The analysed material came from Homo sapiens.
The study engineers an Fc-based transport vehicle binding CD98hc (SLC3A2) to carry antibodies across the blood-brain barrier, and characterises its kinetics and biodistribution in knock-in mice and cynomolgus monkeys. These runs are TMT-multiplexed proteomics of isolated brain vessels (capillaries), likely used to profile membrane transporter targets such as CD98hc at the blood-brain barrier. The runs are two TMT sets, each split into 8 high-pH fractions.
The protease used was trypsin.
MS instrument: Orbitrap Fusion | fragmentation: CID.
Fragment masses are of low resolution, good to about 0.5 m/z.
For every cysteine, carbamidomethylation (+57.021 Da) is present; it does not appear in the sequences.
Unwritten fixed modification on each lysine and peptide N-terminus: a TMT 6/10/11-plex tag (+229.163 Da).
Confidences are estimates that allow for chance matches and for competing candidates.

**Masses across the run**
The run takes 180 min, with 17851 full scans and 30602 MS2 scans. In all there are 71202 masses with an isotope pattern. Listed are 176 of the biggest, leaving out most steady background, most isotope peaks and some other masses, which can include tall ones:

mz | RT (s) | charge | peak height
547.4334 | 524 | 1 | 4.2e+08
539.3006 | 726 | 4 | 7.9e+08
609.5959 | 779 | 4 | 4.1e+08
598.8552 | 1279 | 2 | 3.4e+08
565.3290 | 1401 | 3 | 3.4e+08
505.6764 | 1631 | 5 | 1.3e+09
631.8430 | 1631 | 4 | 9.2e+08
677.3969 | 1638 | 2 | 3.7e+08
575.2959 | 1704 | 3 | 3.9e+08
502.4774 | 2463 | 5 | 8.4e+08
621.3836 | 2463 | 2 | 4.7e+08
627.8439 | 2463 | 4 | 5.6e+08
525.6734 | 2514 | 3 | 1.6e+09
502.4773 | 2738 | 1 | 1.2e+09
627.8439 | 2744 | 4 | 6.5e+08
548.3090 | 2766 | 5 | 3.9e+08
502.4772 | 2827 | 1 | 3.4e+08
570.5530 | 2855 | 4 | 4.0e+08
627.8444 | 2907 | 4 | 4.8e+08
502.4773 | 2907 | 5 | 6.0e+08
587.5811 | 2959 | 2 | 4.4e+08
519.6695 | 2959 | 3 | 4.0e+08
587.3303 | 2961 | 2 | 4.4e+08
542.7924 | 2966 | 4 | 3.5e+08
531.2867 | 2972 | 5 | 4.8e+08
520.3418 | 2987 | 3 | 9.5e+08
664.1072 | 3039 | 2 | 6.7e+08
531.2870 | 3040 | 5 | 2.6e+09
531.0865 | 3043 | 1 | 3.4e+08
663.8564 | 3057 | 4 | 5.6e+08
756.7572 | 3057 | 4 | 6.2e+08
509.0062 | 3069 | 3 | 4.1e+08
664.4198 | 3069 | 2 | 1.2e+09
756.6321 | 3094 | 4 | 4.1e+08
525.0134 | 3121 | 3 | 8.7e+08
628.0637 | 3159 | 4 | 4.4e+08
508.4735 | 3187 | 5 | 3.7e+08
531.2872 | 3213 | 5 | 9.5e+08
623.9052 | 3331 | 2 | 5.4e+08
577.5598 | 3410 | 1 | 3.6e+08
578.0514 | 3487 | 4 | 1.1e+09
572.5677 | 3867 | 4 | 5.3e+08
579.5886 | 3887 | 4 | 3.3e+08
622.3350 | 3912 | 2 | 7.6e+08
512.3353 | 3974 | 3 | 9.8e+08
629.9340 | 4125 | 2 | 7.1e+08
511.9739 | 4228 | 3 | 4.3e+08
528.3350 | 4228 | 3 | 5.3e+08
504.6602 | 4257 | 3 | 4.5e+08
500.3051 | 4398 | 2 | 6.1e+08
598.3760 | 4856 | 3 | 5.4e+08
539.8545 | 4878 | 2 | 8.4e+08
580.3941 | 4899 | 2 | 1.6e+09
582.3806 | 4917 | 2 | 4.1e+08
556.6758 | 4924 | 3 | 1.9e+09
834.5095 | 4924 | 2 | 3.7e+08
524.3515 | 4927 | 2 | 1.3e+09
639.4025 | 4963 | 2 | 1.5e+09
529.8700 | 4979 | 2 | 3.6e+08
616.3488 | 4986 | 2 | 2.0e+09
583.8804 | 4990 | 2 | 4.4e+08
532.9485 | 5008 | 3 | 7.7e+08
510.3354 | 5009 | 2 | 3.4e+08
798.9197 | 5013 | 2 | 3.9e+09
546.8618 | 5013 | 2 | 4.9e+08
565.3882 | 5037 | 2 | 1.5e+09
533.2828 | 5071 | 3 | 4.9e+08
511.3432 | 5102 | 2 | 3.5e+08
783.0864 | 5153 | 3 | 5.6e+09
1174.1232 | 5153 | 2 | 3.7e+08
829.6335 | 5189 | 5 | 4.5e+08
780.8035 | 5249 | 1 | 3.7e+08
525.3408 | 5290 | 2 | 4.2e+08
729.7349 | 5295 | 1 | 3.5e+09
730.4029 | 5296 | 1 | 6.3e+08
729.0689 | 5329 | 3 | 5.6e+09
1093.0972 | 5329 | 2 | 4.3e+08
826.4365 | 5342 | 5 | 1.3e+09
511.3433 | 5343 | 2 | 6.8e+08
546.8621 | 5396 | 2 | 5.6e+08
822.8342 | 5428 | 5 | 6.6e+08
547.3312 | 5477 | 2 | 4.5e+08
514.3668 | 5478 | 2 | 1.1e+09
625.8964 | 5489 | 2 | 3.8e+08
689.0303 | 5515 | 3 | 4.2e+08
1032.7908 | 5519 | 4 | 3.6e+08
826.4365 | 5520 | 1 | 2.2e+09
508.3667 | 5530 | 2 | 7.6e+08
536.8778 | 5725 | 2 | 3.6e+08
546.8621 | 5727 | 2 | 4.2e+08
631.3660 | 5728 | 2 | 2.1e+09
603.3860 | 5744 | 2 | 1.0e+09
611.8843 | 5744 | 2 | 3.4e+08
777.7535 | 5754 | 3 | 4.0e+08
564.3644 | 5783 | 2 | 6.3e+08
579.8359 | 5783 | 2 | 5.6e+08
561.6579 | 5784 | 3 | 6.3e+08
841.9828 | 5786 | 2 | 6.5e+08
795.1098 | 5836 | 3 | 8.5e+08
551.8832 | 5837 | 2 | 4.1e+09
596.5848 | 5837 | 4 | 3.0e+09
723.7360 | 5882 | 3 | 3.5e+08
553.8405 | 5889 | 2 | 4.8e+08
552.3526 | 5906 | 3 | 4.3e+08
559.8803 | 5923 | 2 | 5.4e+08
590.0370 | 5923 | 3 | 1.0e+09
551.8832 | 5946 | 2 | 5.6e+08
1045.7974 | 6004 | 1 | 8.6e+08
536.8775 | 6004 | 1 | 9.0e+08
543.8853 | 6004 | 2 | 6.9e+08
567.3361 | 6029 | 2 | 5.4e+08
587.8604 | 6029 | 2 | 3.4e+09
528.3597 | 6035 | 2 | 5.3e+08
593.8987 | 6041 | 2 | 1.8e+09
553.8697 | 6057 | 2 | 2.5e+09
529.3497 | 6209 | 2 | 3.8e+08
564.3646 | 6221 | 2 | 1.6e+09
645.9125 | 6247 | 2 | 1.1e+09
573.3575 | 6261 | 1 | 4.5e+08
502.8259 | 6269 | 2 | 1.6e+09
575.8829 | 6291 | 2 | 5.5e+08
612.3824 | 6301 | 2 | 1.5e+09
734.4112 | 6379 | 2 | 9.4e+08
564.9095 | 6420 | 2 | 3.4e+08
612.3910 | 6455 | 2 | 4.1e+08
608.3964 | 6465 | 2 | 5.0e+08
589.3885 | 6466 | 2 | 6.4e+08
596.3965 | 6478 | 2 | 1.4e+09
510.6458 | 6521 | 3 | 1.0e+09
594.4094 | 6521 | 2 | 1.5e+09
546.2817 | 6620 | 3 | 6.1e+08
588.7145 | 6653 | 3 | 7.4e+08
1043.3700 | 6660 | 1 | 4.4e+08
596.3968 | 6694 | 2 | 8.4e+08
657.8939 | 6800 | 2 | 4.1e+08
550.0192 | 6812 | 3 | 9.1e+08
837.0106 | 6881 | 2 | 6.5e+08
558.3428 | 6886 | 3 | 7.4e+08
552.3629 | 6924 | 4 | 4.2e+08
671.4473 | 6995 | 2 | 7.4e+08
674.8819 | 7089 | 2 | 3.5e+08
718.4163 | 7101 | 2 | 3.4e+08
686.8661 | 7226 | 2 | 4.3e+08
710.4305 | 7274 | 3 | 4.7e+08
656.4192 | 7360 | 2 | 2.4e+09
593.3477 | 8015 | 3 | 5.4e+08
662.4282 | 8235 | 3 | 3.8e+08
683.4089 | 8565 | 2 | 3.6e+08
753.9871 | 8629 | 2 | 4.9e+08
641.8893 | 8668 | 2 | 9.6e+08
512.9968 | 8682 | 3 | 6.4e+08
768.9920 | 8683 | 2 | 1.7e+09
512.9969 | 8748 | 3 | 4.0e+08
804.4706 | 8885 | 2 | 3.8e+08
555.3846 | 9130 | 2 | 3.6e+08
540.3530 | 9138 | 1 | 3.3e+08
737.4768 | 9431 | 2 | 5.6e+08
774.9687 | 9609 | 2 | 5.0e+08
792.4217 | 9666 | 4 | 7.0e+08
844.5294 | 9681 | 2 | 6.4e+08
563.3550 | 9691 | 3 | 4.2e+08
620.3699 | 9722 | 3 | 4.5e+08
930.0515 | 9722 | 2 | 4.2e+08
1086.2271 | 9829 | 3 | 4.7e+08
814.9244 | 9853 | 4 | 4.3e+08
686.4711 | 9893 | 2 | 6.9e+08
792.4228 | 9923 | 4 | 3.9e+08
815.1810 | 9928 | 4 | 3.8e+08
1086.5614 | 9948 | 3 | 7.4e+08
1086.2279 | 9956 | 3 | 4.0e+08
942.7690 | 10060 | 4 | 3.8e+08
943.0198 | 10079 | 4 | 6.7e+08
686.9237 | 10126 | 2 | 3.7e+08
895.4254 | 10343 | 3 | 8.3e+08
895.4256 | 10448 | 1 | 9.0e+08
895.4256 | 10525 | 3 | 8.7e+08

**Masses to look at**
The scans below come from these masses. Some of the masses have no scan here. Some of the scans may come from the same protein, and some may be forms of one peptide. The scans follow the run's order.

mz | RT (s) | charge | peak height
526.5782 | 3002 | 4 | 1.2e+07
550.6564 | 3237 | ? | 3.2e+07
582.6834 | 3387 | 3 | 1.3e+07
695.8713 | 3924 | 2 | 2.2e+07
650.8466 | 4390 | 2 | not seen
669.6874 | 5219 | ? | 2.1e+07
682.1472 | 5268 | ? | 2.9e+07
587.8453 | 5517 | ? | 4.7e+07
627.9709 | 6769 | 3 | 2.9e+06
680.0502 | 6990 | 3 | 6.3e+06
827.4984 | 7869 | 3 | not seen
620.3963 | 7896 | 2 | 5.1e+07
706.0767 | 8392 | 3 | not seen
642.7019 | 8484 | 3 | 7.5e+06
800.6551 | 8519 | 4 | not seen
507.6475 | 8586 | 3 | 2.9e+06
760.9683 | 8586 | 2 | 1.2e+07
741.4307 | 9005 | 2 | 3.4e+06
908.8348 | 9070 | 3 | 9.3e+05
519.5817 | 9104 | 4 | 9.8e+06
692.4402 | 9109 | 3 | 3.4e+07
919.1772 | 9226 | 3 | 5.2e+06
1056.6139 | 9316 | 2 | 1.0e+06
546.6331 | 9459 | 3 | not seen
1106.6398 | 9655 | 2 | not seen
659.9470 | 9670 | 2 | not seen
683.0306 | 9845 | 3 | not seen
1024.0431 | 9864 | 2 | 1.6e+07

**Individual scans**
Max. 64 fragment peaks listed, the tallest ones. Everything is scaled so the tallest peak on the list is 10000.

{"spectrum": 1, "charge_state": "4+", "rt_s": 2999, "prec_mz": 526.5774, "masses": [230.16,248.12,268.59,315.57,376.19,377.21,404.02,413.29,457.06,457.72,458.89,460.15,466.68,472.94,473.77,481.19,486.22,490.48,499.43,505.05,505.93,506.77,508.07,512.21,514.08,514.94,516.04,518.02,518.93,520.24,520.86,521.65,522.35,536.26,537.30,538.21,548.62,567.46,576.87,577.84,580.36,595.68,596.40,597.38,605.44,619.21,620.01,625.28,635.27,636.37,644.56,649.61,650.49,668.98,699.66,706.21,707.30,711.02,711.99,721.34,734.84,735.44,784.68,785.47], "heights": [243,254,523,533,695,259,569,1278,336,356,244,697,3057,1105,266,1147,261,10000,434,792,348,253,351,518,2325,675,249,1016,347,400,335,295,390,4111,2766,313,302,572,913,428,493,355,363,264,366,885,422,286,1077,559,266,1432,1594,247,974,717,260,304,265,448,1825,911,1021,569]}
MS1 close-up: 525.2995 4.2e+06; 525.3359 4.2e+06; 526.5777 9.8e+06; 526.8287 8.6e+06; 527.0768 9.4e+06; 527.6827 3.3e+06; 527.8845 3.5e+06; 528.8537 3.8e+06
Candidates:
- KKPPVCAVCK - 0.98
Fragment matches: 376.19 y_1 | 536.26 y_2 | 635.27 y_3 | 472.94 b_2(2+) | 619.21 b_5(2+) | 413.29 b_5(3+) | 699.66 b_6(2+) | 466.68 b_6(3+) | 734.84 b_7(2+) | 490.48 b_7(3+) | 784.68 b_8(2+) | 576.87 b_9(3+) | 636.37 y_3+i

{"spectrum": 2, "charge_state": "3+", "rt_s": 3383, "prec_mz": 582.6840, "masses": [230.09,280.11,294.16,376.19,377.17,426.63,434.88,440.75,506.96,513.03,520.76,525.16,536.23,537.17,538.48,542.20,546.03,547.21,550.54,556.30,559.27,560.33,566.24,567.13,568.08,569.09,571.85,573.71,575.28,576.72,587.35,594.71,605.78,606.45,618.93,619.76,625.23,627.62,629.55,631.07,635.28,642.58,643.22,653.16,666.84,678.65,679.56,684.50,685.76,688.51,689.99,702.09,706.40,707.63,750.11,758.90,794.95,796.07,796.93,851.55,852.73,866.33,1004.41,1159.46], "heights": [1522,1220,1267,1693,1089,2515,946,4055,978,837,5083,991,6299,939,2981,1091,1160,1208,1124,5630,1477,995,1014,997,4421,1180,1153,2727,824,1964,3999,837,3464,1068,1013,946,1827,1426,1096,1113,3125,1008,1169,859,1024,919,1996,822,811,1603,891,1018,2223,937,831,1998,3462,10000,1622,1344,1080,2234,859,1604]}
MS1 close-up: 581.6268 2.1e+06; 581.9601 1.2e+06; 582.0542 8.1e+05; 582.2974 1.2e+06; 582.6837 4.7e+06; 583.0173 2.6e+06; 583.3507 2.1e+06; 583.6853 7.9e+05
Relative to scan 1, the neutral mass is about 357.25 Da lighter. Recurring here: that scan's y_1, y_2 and y_3. Shifted by that mass, divided by the ion's charge: that scan's b_2(2+) to 294.16 (b_1(2+) here), b_5(2+) to 440.75 (b_4(2+) here), b_6(2+) to 520.76 (b_5(2+) here), b_7(2+) to 556.30 (b_6(2+) here), b_8(2+) to 605.78 (b_7(2+) here).
Candidates:
- KPPVCAVCK - 0.99
Fragment matches: 376.19 y_1 | 536.23 y_2 | 635.28 y_3 | 706.40 y_4 | 866.33 y_5 | 1159.46 y_8 | 587.35 b_1 | 294.16 b_1(2+) | 684.50 b_2 | 440.75 b_4(2+) | 520.76 b_5(2+) | 556.30 b_6(2+) | 605.78 b_7(2+) | 685.76 b_8(2+) | 559.27 a_1 | 576.72 p-18(3+) | 537.17 y_2+i

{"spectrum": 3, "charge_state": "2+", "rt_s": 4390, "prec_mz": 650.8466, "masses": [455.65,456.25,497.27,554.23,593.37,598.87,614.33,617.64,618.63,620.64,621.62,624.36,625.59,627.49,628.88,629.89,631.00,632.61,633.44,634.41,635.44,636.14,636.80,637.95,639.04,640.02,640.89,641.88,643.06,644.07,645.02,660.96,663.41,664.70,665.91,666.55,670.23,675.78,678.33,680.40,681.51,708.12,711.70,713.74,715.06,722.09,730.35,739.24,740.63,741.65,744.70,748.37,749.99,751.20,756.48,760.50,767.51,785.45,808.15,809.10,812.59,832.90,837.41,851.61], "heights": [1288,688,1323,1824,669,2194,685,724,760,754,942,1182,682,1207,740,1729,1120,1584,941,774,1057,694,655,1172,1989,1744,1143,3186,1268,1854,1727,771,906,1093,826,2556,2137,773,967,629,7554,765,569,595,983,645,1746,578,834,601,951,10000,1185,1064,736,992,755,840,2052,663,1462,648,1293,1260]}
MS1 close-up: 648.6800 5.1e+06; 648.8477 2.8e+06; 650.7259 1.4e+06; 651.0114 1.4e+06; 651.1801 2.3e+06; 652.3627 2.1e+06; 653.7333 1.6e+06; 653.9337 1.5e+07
Candidates: no confident match

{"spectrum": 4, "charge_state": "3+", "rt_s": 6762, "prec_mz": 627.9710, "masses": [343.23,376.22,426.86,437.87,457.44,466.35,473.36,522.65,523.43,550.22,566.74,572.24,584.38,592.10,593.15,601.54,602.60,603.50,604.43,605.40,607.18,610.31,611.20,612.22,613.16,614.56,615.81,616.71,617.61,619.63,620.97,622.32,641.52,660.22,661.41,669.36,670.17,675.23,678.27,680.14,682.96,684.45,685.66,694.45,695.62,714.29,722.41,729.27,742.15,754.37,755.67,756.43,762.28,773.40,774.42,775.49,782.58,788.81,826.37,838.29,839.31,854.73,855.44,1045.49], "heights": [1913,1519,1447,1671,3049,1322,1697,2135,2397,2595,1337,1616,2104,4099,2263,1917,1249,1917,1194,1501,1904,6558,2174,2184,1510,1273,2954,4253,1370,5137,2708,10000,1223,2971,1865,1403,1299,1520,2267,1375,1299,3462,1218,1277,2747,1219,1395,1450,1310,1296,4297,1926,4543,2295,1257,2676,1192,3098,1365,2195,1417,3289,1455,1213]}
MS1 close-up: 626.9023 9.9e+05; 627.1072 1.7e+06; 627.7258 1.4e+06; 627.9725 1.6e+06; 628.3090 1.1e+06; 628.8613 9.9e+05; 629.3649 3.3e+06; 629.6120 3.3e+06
Candidates:
- MPAMLTGLCQGCGTR - 0.90
Fragment matches: 550.22 y_5 | 678.27 y_6 | 838.29 y_7 | 612.22 y_11(2+) | 773.40 b_5 | 466.35 b_7(2+) | 695.62 b_11(2+) | 775.49 b_12(2+) | 854.73 b_14(2+) | 457.44 b_7-18(2+) | 660.22 b_4 or y_6-18 | 622.32 p-18(3+) | 774.42 b_5+i | 839.31 y_7+i

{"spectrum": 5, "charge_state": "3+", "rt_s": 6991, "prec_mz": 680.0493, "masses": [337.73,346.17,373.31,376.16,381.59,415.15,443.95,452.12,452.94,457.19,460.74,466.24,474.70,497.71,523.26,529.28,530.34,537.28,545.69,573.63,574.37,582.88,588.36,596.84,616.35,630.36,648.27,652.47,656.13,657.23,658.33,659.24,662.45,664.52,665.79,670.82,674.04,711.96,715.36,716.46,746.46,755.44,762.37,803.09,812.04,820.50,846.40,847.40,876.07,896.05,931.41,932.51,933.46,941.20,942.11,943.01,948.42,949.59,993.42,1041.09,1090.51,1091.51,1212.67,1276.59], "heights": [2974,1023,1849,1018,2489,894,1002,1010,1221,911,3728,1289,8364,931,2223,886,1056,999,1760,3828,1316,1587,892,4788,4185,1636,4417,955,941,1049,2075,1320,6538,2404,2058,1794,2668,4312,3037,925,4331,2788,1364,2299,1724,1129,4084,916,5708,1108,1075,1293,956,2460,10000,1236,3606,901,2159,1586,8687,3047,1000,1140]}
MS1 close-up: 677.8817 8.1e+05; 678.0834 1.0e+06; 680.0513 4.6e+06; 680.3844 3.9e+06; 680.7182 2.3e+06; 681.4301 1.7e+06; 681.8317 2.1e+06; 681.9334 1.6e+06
Candidates:
- ARPHAWPFMVSLQLR - 0.99
Fragment matches: 529.28 y_4 | 616.35 y_5 | 715.36 y_6 | 846.40 y_7 | 993.42 y_8 | 497.71 y_8(2+) | 1090.51 y_9 | 545.69 y_9(2+) | 1276.59 y_10 | 457.19 b_2 | 346.17 b_4(2+) | 762.37 b_5 | 381.59 b_5(2+) | 948.42 b_6 | 474.70 b_6(2+) | 523.26 b_7(2+) | 596.84 b_8(2+) | 662.45 b_9(2+) | 711.96 b_10(2+) | 755.44 b_11(2+) | 812.04 b_12(2+) | 876.07 b_13(2+) | 932.51 b_14(2+) | 931.41 b_6-17 | 746.46 b_11-18(2+) | 803.09 b_12-18(2+) | 716.46 y_6+i | 847.40 y_7+i | 949.59 b_6+i | 1091.51 y_9+i

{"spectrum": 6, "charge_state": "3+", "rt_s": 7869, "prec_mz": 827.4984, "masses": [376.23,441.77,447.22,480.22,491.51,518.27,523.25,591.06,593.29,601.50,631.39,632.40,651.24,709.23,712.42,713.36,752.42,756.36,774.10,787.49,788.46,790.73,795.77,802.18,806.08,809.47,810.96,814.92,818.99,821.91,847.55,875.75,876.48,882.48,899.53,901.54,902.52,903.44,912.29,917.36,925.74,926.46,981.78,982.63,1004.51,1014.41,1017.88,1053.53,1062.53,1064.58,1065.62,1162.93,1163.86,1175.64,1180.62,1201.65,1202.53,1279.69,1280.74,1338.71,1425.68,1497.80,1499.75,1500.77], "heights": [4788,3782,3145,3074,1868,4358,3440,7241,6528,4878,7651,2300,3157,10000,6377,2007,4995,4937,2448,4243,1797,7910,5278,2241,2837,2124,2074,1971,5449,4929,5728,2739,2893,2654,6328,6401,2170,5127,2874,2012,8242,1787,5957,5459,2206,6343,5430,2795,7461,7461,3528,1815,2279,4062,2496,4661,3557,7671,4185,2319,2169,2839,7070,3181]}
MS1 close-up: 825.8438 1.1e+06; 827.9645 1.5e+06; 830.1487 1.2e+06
Candidates:
- AVQLAIGVQAVHYNGVLAAK - 0.99
Fragment matches: 376.23 y_1 | 447.22 y_2 | 518.27 y_3 | 631.39 y_4 | 787.49 y_6 | 901.54 y_7 | 1064.58 y_8 | 1201.65 y_9 | 601.50 y_9(2+) | 651.24 y_10(2+) | 1499.75 y_12 | 712.42 b_5 | 882.48 b_7 | 491.51 b_8(2+) | 1180.62 b_10 | 591.06 b_10(2+) | 1279.69 b_11 | 709.23 b_12(2+) | 790.73 b_13(2+) | 847.55 b_14(2+) | 925.74 b_16(2+) | 1017.88 b_18(2+) | 1053.53 b_19(2+) | 876.48 b_15(2+) or y_15-17(2+) | 632.40 y_4+i | 713.36 b_5+i | 788.46 y_6+i | 902.52 y_7+i | 1065.62 y_8+i | 1202.53 y_9+i | 1280.74 b_11+i | 1500.77 y_12+i

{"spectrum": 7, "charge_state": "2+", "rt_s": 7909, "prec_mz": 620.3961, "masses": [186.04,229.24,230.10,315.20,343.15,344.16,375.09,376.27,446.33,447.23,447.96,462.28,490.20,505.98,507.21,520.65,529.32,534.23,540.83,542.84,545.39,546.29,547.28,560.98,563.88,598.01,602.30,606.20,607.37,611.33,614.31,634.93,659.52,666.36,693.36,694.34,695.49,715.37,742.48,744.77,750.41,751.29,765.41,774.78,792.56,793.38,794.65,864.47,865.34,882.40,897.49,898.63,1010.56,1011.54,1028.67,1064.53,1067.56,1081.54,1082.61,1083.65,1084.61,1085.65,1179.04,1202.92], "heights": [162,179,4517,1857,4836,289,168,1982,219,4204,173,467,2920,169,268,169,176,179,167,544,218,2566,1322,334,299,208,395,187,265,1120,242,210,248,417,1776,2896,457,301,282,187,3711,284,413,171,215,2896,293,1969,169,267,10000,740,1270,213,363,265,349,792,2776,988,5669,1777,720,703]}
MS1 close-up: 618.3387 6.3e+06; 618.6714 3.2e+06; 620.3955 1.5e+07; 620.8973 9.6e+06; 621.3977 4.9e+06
Candidates:
- IFGFVAK - 0.99
Fragment matches: 376.27 y_1 | 447.23 y_2 | 546.29 y_3 | 693.36 y_4 | 750.41 y_5 | 897.49 y_6 | 343.15 b_1 | 490.20 b_2 | 547.28 b_3 | 694.34 b_4 | 793.38 b_5 | 864.47 b_6 | 315.20 a_1 | 462.28 a_2 | 666.36 a_4 | 765.41 a_5 | 611.33 p-18(2+) | 695.49 b_4+i | 751.29 y_5+i | 865.34 b_6+i | 898.63 y_6+i

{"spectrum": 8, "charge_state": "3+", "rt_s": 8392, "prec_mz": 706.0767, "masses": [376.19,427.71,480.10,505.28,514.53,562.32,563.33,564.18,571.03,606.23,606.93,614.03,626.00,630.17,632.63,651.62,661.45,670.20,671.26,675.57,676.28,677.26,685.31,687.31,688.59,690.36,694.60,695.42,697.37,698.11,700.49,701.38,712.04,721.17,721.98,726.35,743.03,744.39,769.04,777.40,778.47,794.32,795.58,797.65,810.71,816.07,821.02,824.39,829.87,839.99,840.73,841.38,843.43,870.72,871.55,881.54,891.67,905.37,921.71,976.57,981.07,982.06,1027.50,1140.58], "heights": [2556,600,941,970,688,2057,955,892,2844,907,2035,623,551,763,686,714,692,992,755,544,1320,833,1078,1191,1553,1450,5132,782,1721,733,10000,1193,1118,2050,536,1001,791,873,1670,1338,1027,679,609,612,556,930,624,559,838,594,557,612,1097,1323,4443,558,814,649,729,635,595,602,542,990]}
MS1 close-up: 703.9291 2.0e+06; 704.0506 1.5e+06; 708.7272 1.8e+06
Candidates:
- LSNLSPSVIAQTNWK - 0.99
Fragment matches: 376.19 y_1 | 562.32 y_2 | 676.28 y_3 | 777.40 y_4 | 905.37 y_5 | 976.57 y_6 | 687.31 y_10(2+) | 744.39 b_5 | 841.38 b_6 | 1027.50 b_8 | 1140.58 b_9 | 571.03 b_9(2+) | 606.23 b_10(2+) | 670.20 b_11(2+) | 726.35 b_5-18 | 824.39 b_6-17 | 505.28 b_8-18(2+) | 661.45 b_11-18(2+) | 712.04 b_12-18(2+) | 769.04 b_13-18(2+) | 563.33 y_2+i

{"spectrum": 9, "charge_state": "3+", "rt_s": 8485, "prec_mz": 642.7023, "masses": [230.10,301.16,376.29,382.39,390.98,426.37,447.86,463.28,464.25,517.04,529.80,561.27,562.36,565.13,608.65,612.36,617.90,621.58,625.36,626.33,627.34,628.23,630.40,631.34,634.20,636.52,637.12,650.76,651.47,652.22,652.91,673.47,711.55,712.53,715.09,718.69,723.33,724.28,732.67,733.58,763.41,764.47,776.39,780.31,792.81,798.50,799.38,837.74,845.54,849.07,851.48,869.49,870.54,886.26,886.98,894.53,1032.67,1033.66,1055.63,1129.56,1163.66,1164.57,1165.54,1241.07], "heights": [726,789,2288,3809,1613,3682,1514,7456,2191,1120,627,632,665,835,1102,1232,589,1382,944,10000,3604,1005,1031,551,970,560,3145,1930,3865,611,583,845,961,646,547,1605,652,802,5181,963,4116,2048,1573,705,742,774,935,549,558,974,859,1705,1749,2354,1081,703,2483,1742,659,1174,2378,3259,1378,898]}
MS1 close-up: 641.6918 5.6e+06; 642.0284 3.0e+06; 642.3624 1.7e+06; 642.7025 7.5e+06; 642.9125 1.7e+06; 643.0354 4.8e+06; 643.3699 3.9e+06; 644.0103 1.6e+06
Candidates:
- LGVIVSAYMHYSK - 0.99
Fragment matches: 376.29 y_1 | 463.28 y_2 | 626.33 y_3 | 763.41 y_4 | 382.39 y_4(2+) | 894.53 y_5 | 447.86 y_5(2+) | 565.13 y_7(2+) | 608.65 y_8(2+) | 612.36 b_4 | 711.55 b_5 | 798.50 b_6 | 869.49 b_7 | 1032.67 b_8 | 517.04 b_8(2+) | 1163.66 b_9 | 650.76 b_10(2+) | 732.67 b_11(2+) | 776.39 b_12(2+) | 390.98 b_6-18(2+) | 426.37 b_7-18(2+) | 723.33 b_11-18(2+) | 464.25 y_2+i | 627.34 y_3+i | 764.47 y_4+i | 1033.66 b_8+i

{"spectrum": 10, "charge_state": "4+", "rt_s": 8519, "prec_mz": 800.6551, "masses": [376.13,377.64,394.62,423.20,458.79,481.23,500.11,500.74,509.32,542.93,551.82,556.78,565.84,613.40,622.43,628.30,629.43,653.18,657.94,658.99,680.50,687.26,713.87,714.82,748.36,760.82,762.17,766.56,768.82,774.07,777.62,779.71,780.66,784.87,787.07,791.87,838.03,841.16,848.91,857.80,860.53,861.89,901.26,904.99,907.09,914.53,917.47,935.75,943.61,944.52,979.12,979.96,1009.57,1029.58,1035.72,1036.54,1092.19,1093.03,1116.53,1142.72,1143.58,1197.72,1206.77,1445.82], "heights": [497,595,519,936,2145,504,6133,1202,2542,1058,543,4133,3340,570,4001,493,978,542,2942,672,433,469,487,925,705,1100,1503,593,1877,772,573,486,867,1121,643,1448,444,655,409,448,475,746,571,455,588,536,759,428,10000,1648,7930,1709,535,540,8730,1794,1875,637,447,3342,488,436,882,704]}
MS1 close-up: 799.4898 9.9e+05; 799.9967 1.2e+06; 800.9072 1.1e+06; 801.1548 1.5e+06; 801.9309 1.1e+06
Candidates:
- GGHFCGATLIAPNFVMSAAHCVANVNVR - 0.90
Fragment matches: 714.82 y_13(2+) | 838.03 y_15(2+) | 943.61 y_17(2+) | 629.43 y_17(3+) | 979.12 y_18(2+) | 1035.72 y_19(2+) | 1092.19 y_20(2+) | 1142.72 y_21(2+) | 762.17 y_21(3+) | 481.23 b_3 | 628.30 b_4 | 423.20 b_6(2+) | 458.79 b_7(2+) | 509.32 b_8(2+) | 565.84 b_9(2+) | 622.43 b_10(2+) | 657.94 b_11(2+) | 914.53 y_8-17

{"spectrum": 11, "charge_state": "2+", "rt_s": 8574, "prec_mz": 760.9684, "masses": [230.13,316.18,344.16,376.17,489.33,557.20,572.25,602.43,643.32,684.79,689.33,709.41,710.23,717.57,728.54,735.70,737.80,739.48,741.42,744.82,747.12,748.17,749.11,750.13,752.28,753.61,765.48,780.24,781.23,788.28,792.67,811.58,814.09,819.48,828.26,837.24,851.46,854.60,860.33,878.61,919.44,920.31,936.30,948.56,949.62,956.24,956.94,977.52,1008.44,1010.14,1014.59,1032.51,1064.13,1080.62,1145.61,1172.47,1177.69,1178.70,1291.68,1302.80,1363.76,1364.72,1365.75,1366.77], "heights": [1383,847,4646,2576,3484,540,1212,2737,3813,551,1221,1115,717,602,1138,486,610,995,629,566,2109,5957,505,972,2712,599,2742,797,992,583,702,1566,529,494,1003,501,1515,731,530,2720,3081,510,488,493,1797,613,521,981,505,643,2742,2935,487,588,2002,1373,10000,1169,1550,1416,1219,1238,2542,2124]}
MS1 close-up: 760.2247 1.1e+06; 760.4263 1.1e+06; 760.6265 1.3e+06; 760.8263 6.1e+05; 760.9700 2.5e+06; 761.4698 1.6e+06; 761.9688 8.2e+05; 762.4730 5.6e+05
Candidates:
- NPMALYILK - 0.99
Fragment matches: 376.17 y_1 | 489.33 y_2 | 602.43 y_3 | 765.48 y_4 | 878.61 y_5 | 949.62 y_6 | 1080.62 y_7 | 1177.69 y_8 | 344.16 b_1 | 572.25 b_3 | 643.32 b_4 | 919.44 b_6 | 1032.51 b_7 | 1145.61 b_8 | 1014.59 b_7-18 | 316.18 a_1 | 920.31 b_6+i | 1178.70 y_8+i

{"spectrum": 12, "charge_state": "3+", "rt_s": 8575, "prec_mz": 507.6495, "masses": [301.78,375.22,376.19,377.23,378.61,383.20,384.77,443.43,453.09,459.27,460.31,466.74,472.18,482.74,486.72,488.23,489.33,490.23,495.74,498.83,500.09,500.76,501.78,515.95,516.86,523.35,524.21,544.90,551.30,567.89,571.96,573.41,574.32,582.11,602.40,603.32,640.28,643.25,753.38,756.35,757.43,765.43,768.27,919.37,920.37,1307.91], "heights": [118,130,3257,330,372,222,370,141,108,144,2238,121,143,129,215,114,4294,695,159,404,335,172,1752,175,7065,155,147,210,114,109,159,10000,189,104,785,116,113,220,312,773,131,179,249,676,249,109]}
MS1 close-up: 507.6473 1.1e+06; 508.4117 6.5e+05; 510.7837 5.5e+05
Same neutral mass as scan 11, at another charge and at about the same time. The peaks in common include that scan's b_4, b_6, y_1, y_2, y_3 and y_4.
Candidates:
- NPMALYILK - 0.99
Fragment matches: 376.19 y_1 | 489.33 y_2 | 602.40 y_3 | 765.43 y_4 | 383.20 y_4(2+) | 643.25 b_4 | 756.35 b_5 | 378.61 b_5(2+) | 919.37 b_6 | 460.31 b_6(2+) | 516.86 b_7(2+) | 573.41 b_8(2+) | 501.78 p-18(3+) | 377.23 y_1+i | 490.23 y_2+i | 603.32 y_3+i | 757.43 b_5+i | 920.37 b_6+i

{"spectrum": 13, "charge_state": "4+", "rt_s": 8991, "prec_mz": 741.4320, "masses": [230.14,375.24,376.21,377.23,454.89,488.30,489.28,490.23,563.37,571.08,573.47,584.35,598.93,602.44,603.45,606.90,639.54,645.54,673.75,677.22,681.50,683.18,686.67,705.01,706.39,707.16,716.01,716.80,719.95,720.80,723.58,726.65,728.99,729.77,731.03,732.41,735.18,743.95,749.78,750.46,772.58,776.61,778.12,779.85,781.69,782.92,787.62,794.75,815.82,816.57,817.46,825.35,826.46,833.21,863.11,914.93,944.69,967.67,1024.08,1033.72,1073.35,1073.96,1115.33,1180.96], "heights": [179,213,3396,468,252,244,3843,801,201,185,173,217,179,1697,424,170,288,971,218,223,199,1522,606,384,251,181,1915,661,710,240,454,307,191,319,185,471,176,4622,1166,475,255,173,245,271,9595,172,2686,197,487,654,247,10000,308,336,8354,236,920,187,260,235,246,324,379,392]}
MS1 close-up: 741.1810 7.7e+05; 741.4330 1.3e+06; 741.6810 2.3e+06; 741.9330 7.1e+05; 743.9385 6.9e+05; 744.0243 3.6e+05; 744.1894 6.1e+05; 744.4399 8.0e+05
Candidates:
- LGYSPLHQAAQQGHTDIVTLLLK picked at isotope +1 - 0.95
Fragment matches: 376.21 y_1 | 489.28 y_2 | 602.44 y_3 | 816.57 y_5 | 719.95 y_11(2+) | 645.54 b_16(3+) | 1024.08 b_17(2+) | 683.18 b_17(3+) | 716.01 b_18(3+) | 749.78 b_19(3+) | 787.62 b_20(3+) | 825.35 b_21(3+) | 863.11 b_22(3+) | 377.23 y_1+i | 490.23 y_2+i | 603.45 y_3+i | 817.46 y_5+i

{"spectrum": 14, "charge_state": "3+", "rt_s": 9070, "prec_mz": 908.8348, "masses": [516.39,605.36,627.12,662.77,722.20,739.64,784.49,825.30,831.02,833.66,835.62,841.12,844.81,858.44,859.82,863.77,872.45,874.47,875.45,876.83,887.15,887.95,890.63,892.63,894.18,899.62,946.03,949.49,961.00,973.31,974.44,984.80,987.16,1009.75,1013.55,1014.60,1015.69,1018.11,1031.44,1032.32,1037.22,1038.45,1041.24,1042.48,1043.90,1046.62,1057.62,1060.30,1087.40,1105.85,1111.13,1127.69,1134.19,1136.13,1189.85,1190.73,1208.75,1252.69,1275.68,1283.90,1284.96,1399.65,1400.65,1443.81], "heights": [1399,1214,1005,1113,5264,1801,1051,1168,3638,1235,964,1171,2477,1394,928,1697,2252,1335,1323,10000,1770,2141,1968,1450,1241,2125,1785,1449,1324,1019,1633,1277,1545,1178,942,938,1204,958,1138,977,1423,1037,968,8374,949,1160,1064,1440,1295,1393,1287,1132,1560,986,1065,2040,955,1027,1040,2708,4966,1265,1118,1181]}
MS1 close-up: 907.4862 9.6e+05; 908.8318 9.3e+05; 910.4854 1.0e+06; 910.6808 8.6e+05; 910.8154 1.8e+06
Candidates:
- DLFIATYQAFPPVPNPPRPPTR picked at isotope +1 - 0.60
Fragment matches: 1031.44 y_9 | 516.39 y_9(2+) | 662.77 y_12(2+) | 1060.30 y_19(2+) | 605.36 b_3 | 890.63 b_6 | 1252.69 b_9 | 1399.65 b_10 | 1127.69 b_18(2+) | 1013.55 y_9-18 | 872.45 b_6-18 | 1400.65 b_10+i

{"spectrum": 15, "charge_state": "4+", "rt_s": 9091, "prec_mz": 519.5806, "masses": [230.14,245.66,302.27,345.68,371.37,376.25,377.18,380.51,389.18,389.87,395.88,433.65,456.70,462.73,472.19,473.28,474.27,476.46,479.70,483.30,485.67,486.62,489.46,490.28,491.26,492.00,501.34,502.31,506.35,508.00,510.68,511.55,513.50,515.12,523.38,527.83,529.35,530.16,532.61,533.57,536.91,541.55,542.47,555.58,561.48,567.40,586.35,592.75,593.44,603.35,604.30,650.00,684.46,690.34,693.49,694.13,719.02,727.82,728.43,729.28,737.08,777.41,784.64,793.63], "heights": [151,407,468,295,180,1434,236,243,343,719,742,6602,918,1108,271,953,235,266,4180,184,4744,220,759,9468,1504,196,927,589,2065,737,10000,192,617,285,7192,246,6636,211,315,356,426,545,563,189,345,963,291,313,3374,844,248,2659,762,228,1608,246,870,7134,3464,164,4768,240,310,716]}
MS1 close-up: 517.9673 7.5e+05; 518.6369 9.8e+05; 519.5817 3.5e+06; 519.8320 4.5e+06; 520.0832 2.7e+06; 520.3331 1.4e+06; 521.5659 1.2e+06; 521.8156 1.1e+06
Candidates:
- KGDVLTLLSSINK - 0.99
Fragment matches: 376.25 y_1 | 490.28 y_2 | 603.35 y_3 | 690.34 y_4 | 777.41 y_5 | 536.91 b_6(2+) | 593.44 b_7(2+) | 693.49 b_9(2+) | 737.08 b_10(2+) | 793.63 b_11(2+) | 473.28 y_2-17 | 650.00 b_8(2+) or y_10-18(2+) | 377.18 y_1+i | 474.27 y_2-17+i | 491.26 y_2+i | 604.30 y_3+i

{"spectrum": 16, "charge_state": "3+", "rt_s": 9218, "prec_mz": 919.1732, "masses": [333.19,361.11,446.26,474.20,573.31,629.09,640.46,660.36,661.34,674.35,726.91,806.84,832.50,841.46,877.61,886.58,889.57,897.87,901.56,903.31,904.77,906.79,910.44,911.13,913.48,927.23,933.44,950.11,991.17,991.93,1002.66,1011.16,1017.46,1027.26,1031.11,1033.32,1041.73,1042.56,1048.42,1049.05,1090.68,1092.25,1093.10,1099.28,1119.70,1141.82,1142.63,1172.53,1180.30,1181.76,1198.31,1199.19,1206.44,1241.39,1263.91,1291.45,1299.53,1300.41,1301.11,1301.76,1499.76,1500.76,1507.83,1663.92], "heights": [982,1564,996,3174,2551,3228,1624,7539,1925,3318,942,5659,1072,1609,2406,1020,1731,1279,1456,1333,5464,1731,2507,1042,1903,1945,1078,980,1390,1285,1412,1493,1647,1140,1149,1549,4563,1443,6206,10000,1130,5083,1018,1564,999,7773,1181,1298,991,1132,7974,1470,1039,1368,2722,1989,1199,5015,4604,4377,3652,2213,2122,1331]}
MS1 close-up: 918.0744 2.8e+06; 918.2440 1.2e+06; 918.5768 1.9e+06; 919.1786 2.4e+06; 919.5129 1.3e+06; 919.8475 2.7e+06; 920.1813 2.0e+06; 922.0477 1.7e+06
Candidates:
- MIVTPQSNRPVMGIVQDTLTAVR - 0.99
Fragment matches: 446.26 y_4 | 660.36 y_6 | 903.31 y_8 | 1172.53 y_11 | 1499.76 y_14 | 1041.73 y_19(2+) | 1092.25 y_20(2+) | 1141.82 y_21(2+) | 1198.31 y_22(2+) | 361.11 b_1 | 474.20 b_2 | 573.31 b_3 | 674.35 b_4 | 629.09 b_9(2+) | 726.91 b_11(2+) | 877.61 b_14(2+) | 927.23 b_15(2+) | 991.17 b_16(2+) | 1049.05 b_17(2+) | 1099.28 b_18(2+) | 1206.44 b_20(2+) | 1291.45 b_22(2+) | 333.19 a_1 | 913.48 p-18(3+) | 661.34 y_6+i | 1500.76 y_14+i

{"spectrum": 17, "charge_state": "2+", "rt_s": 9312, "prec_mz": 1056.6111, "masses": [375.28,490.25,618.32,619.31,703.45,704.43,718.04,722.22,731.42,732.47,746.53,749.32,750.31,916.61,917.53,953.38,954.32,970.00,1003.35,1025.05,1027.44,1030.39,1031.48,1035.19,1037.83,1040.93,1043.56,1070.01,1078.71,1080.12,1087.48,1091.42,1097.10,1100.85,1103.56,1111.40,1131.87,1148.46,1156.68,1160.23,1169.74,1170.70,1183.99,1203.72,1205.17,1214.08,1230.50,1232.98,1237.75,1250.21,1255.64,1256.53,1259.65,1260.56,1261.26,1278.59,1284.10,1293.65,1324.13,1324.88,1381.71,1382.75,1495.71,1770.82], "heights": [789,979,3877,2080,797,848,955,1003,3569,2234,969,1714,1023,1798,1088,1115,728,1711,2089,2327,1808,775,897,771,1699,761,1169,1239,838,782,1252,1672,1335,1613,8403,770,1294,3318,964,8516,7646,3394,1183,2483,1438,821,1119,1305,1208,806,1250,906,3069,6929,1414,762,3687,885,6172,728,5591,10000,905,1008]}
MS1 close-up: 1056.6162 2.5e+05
Candidates:
- LFQIPQISYASTSAK - 0.90
Fragment matches: 722.22 y_5 | 1043.56 y_8 | 1381.71 y_11 | 490.25 b_2 | 618.32 b_3 | 731.42 b_4 | 704.43 y_5-18 | 703.45 a_4 | 1156.68 y_9 or b_8 | 619.31 b_3+i

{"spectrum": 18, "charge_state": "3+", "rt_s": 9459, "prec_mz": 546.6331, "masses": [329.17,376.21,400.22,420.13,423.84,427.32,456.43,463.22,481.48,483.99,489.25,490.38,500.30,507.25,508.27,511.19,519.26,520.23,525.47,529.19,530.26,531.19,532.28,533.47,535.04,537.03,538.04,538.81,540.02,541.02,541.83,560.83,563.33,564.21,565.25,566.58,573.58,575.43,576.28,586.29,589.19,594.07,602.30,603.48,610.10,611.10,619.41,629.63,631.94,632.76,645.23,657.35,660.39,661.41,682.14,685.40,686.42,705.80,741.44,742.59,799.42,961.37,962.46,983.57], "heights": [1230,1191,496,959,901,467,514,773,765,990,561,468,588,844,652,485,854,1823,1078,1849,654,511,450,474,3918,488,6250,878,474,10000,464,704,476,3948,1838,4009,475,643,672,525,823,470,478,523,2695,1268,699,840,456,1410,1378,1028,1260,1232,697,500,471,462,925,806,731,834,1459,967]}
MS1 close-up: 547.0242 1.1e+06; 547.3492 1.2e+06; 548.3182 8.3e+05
Candidates:
- VAFLWDLGSGSTR - 0.99
Fragment matches: 420.13 y_4 | 507.25 y_5 | 564.21 y_6 | 329.17 b_1 | 400.22 b_2 | 660.39 b_4 | 538.04 b_7(2+) | 566.58 b_8(2+) | 610.10 b_9(2+) | 489.25 y_5-18 | 519.26 a_3 | 961.37 b_6 or y_9-17 | 541.02 p-18(3+) | 565.25 y_6+i

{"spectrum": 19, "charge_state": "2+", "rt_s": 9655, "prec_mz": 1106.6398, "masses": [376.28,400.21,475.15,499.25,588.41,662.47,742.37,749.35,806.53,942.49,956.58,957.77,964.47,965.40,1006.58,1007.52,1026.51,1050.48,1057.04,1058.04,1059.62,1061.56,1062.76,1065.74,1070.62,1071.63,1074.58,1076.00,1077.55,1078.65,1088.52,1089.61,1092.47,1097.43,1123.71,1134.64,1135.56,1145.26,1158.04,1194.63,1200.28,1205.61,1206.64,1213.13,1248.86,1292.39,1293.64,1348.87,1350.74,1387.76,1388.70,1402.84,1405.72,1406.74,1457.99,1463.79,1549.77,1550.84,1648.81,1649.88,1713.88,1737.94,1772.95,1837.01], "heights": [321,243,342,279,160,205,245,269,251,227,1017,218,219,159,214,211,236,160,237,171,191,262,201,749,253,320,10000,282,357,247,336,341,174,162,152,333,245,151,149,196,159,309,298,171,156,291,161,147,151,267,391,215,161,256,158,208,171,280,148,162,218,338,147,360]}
Candidates:
- AVVYSNTIQ[Deamidated]SIM[Oxidation]AIVK - 0.70
- AVVYSN[Deamidated]TIQSIM[Oxidation]AIVK - 0.25
Fragment matches (first sequence): 376.28 y_1 | 588.41 y_3 | 806.53 y_5 | 1006.58 y_7 | 1463.79 y_11 | 1550.84 y_12 | 1713.88 y_13 | 956.58 y_15(2+) | 400.21 b_2 | 499.25 b_3 | 662.47 b_4 | 749.35 b_5 | 964.47 b_7 | 1077.55 b_8 | 1206.64 b_9 | 1293.64 b_10 | 1406.74 b_11 | 1737.94 b_14 | 1837.01 b_15 | 1059.62 b_8-18 | 1388.70 b_11-18 | 965.40 b_7+i | 1078.65 b_8+i

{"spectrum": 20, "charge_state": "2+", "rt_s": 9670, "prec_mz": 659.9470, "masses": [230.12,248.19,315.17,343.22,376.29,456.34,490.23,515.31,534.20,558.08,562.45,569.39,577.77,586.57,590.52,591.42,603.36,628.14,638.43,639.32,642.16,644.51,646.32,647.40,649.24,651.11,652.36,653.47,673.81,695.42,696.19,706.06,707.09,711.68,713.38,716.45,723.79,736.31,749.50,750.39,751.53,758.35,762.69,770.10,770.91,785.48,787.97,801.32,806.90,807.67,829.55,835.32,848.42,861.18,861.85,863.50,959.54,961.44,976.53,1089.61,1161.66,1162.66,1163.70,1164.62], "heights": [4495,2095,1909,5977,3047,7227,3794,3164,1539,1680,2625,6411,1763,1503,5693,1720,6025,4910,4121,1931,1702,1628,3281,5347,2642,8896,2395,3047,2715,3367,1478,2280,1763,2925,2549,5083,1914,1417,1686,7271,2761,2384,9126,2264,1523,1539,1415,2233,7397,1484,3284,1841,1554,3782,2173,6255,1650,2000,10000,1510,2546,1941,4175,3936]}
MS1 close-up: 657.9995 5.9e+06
Candidates:
- LILFLNK - 0.50
- IILFLNK - 0.50
Fragment matches (first sequence): 376.29 y_1 | 490.23 y_2 | 603.36 y_3 | 750.39 y_4 | 863.50 y_5 | 976.53 y_6 | 343.22 b_1 | 456.34 b_2 | 569.39 b_3 | 716.45 b_4 | 829.55 b_5 | 959.54 y_6-17 | 315.17 a_1 | 651.11 p-18(2+) | 751.53 y_4+i

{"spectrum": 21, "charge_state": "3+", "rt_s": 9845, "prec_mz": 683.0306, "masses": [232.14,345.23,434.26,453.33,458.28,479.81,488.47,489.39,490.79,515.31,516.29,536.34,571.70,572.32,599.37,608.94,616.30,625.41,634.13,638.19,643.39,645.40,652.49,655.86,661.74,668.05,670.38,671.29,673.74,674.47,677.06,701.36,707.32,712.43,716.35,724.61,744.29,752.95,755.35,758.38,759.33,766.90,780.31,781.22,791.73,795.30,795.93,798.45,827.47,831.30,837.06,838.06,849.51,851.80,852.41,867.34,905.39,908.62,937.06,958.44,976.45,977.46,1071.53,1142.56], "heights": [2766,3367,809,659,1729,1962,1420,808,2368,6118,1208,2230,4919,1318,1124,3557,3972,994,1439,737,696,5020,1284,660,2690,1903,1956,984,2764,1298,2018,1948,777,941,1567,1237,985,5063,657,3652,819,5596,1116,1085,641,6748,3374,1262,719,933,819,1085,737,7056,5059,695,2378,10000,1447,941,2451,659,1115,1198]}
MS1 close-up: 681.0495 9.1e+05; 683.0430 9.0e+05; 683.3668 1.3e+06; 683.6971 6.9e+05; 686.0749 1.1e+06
Candidates:
- LGNGVQCLAM[Oxidation]GWGLLGR - 0.99
Fragment matches: 232.14 y_2 | 345.23 y_3 | 458.28 y_4 | 515.31 y_5 | 701.36 y_6 | 758.38 y_7 | 905.39 y_8 | 453.33 y_8(2+) | 976.45 y_9 | 625.41 y_11(2+) | 670.38 b_5 | 798.45 b_6 | 958.44 b_7 | 1071.53 b_8 | 536.34 b_8(2+) | 1142.56 b_9 | 571.70 b_9(2+) | 645.40 b_10(2+) | 673.74 b_11(2+) | 766.90 b_12(2+) | 795.30 b_13(2+) | 851.80 b_14(2+) | 908.62 b_15(2+) | 937.06 b_16(2+) | 677.06 p-18(3+) | 516.29 y_5+i | 671.29 b_5+i | 759.33 y_7+i | 977.46 y_9+i

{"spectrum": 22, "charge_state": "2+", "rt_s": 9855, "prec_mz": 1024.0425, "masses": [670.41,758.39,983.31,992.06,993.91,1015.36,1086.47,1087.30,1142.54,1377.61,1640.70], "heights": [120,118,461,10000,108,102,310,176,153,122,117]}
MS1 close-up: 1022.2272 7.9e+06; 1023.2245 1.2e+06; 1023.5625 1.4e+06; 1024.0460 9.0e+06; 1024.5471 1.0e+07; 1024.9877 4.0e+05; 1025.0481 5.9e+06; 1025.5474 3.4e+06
Same neutral mass as scan 21, at another charge and at about the same time. The peaks in common include scan 21's b_5, b_9 and y_7.
Candidates:
- LGNGVQCLAM[Oxidation]GWGLLGR - 0.60
Fragment matches: 758.39 y_7 | 670.41 b_5 | 1142.54 b_9

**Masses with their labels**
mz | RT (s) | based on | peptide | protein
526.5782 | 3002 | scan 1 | KKPPVCAVCK | TNS2
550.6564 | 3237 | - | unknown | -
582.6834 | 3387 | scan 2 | KPPVCAVCK | TNS2
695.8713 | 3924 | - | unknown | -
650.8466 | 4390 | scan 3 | unknown | -
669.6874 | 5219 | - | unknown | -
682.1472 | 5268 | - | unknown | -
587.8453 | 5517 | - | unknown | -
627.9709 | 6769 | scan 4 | MPAMLTGLCQGCGTR | CEMIP2
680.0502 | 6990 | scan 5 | ARPHAWPFMVSLQLR | ELANE
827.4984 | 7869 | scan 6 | AVQLAIGVQAVHYNGVLAAK | EPB42
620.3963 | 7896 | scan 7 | IFGFVAK | TNS2 (or a close relative)
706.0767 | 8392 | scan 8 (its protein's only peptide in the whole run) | LSNLSPSVIAQTNWK | DENND5A (rests on one peptide)
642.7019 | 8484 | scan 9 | LGVIVSAYMHYSK | TNS2
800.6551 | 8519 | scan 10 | GGHFCGATLIAPNFVMSAAHCVANVNVR | ELANE
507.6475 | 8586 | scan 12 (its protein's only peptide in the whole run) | NPMALYILK | HEPACAM (rests on one peptide)
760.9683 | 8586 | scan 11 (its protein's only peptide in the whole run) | NPMALYILK | HEPACAM (rests on one peptide)
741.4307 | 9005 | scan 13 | LGYSPLHQAAQQGHTDIVTLLLK picked at isotope +1 | ANK1
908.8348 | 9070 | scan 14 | DLFIATYQAFPPVPNPPRPPTR picked at isotope +1 (uncertain) | ARRB2, if the peptide is right
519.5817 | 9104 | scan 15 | KGDVLTLLSSINK | SPTA1
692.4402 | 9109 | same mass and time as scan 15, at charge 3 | KGDVLTLLSSINK | SPTA1
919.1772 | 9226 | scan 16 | MIVTPQSNRPVMGIVQDTLTAVR | POLR2A
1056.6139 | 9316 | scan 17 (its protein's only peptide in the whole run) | LFQIPQISYASTSAK | GRM3 (or a close relative) (rests on one peptide)
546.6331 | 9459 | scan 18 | VAFLWDLGSGSTR | LAMA1
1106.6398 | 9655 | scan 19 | AVVYSNTIQ[Deamidated]SIM[Oxidation]AIVK (site uncertain) | GNAI2
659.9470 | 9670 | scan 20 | LILFLNK (I or L uncertain) | GNAI2 (or a close relative)
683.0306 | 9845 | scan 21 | LGNGVQCLAM[Oxidation]GWGLLGR | ELANE
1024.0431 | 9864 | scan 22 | LGNGVQCLAM[Oxidation]GWGLLGR (uncertain) | ELANE, if the peptide is right

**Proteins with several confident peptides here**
- Scans 1, 2, 7 and 9: 4 peptides of Tensin-2 (TNS2, Q63HR2). These scans cover residues 41-50, 238-250 and 1365-1371 of its 1409 residues. 1 of the peptides could also come from a close relative.
- Scans 5, 10 and 21: 3 peptides of Neutrophil elastase (ELANE, P08246). These scans cover residues 36-78 and 145-161 of its 267 residues. Scan 22 may belong here too.
- Scans 19 and 20: 2 peptides of Guanine nucleotide-binding protein G(i) subunit alpha-2 (GNAI2, P04899). These scans cover residues 71-86 and 265-271 of its 355 residues. 1 of the peptides could also come from a close relative.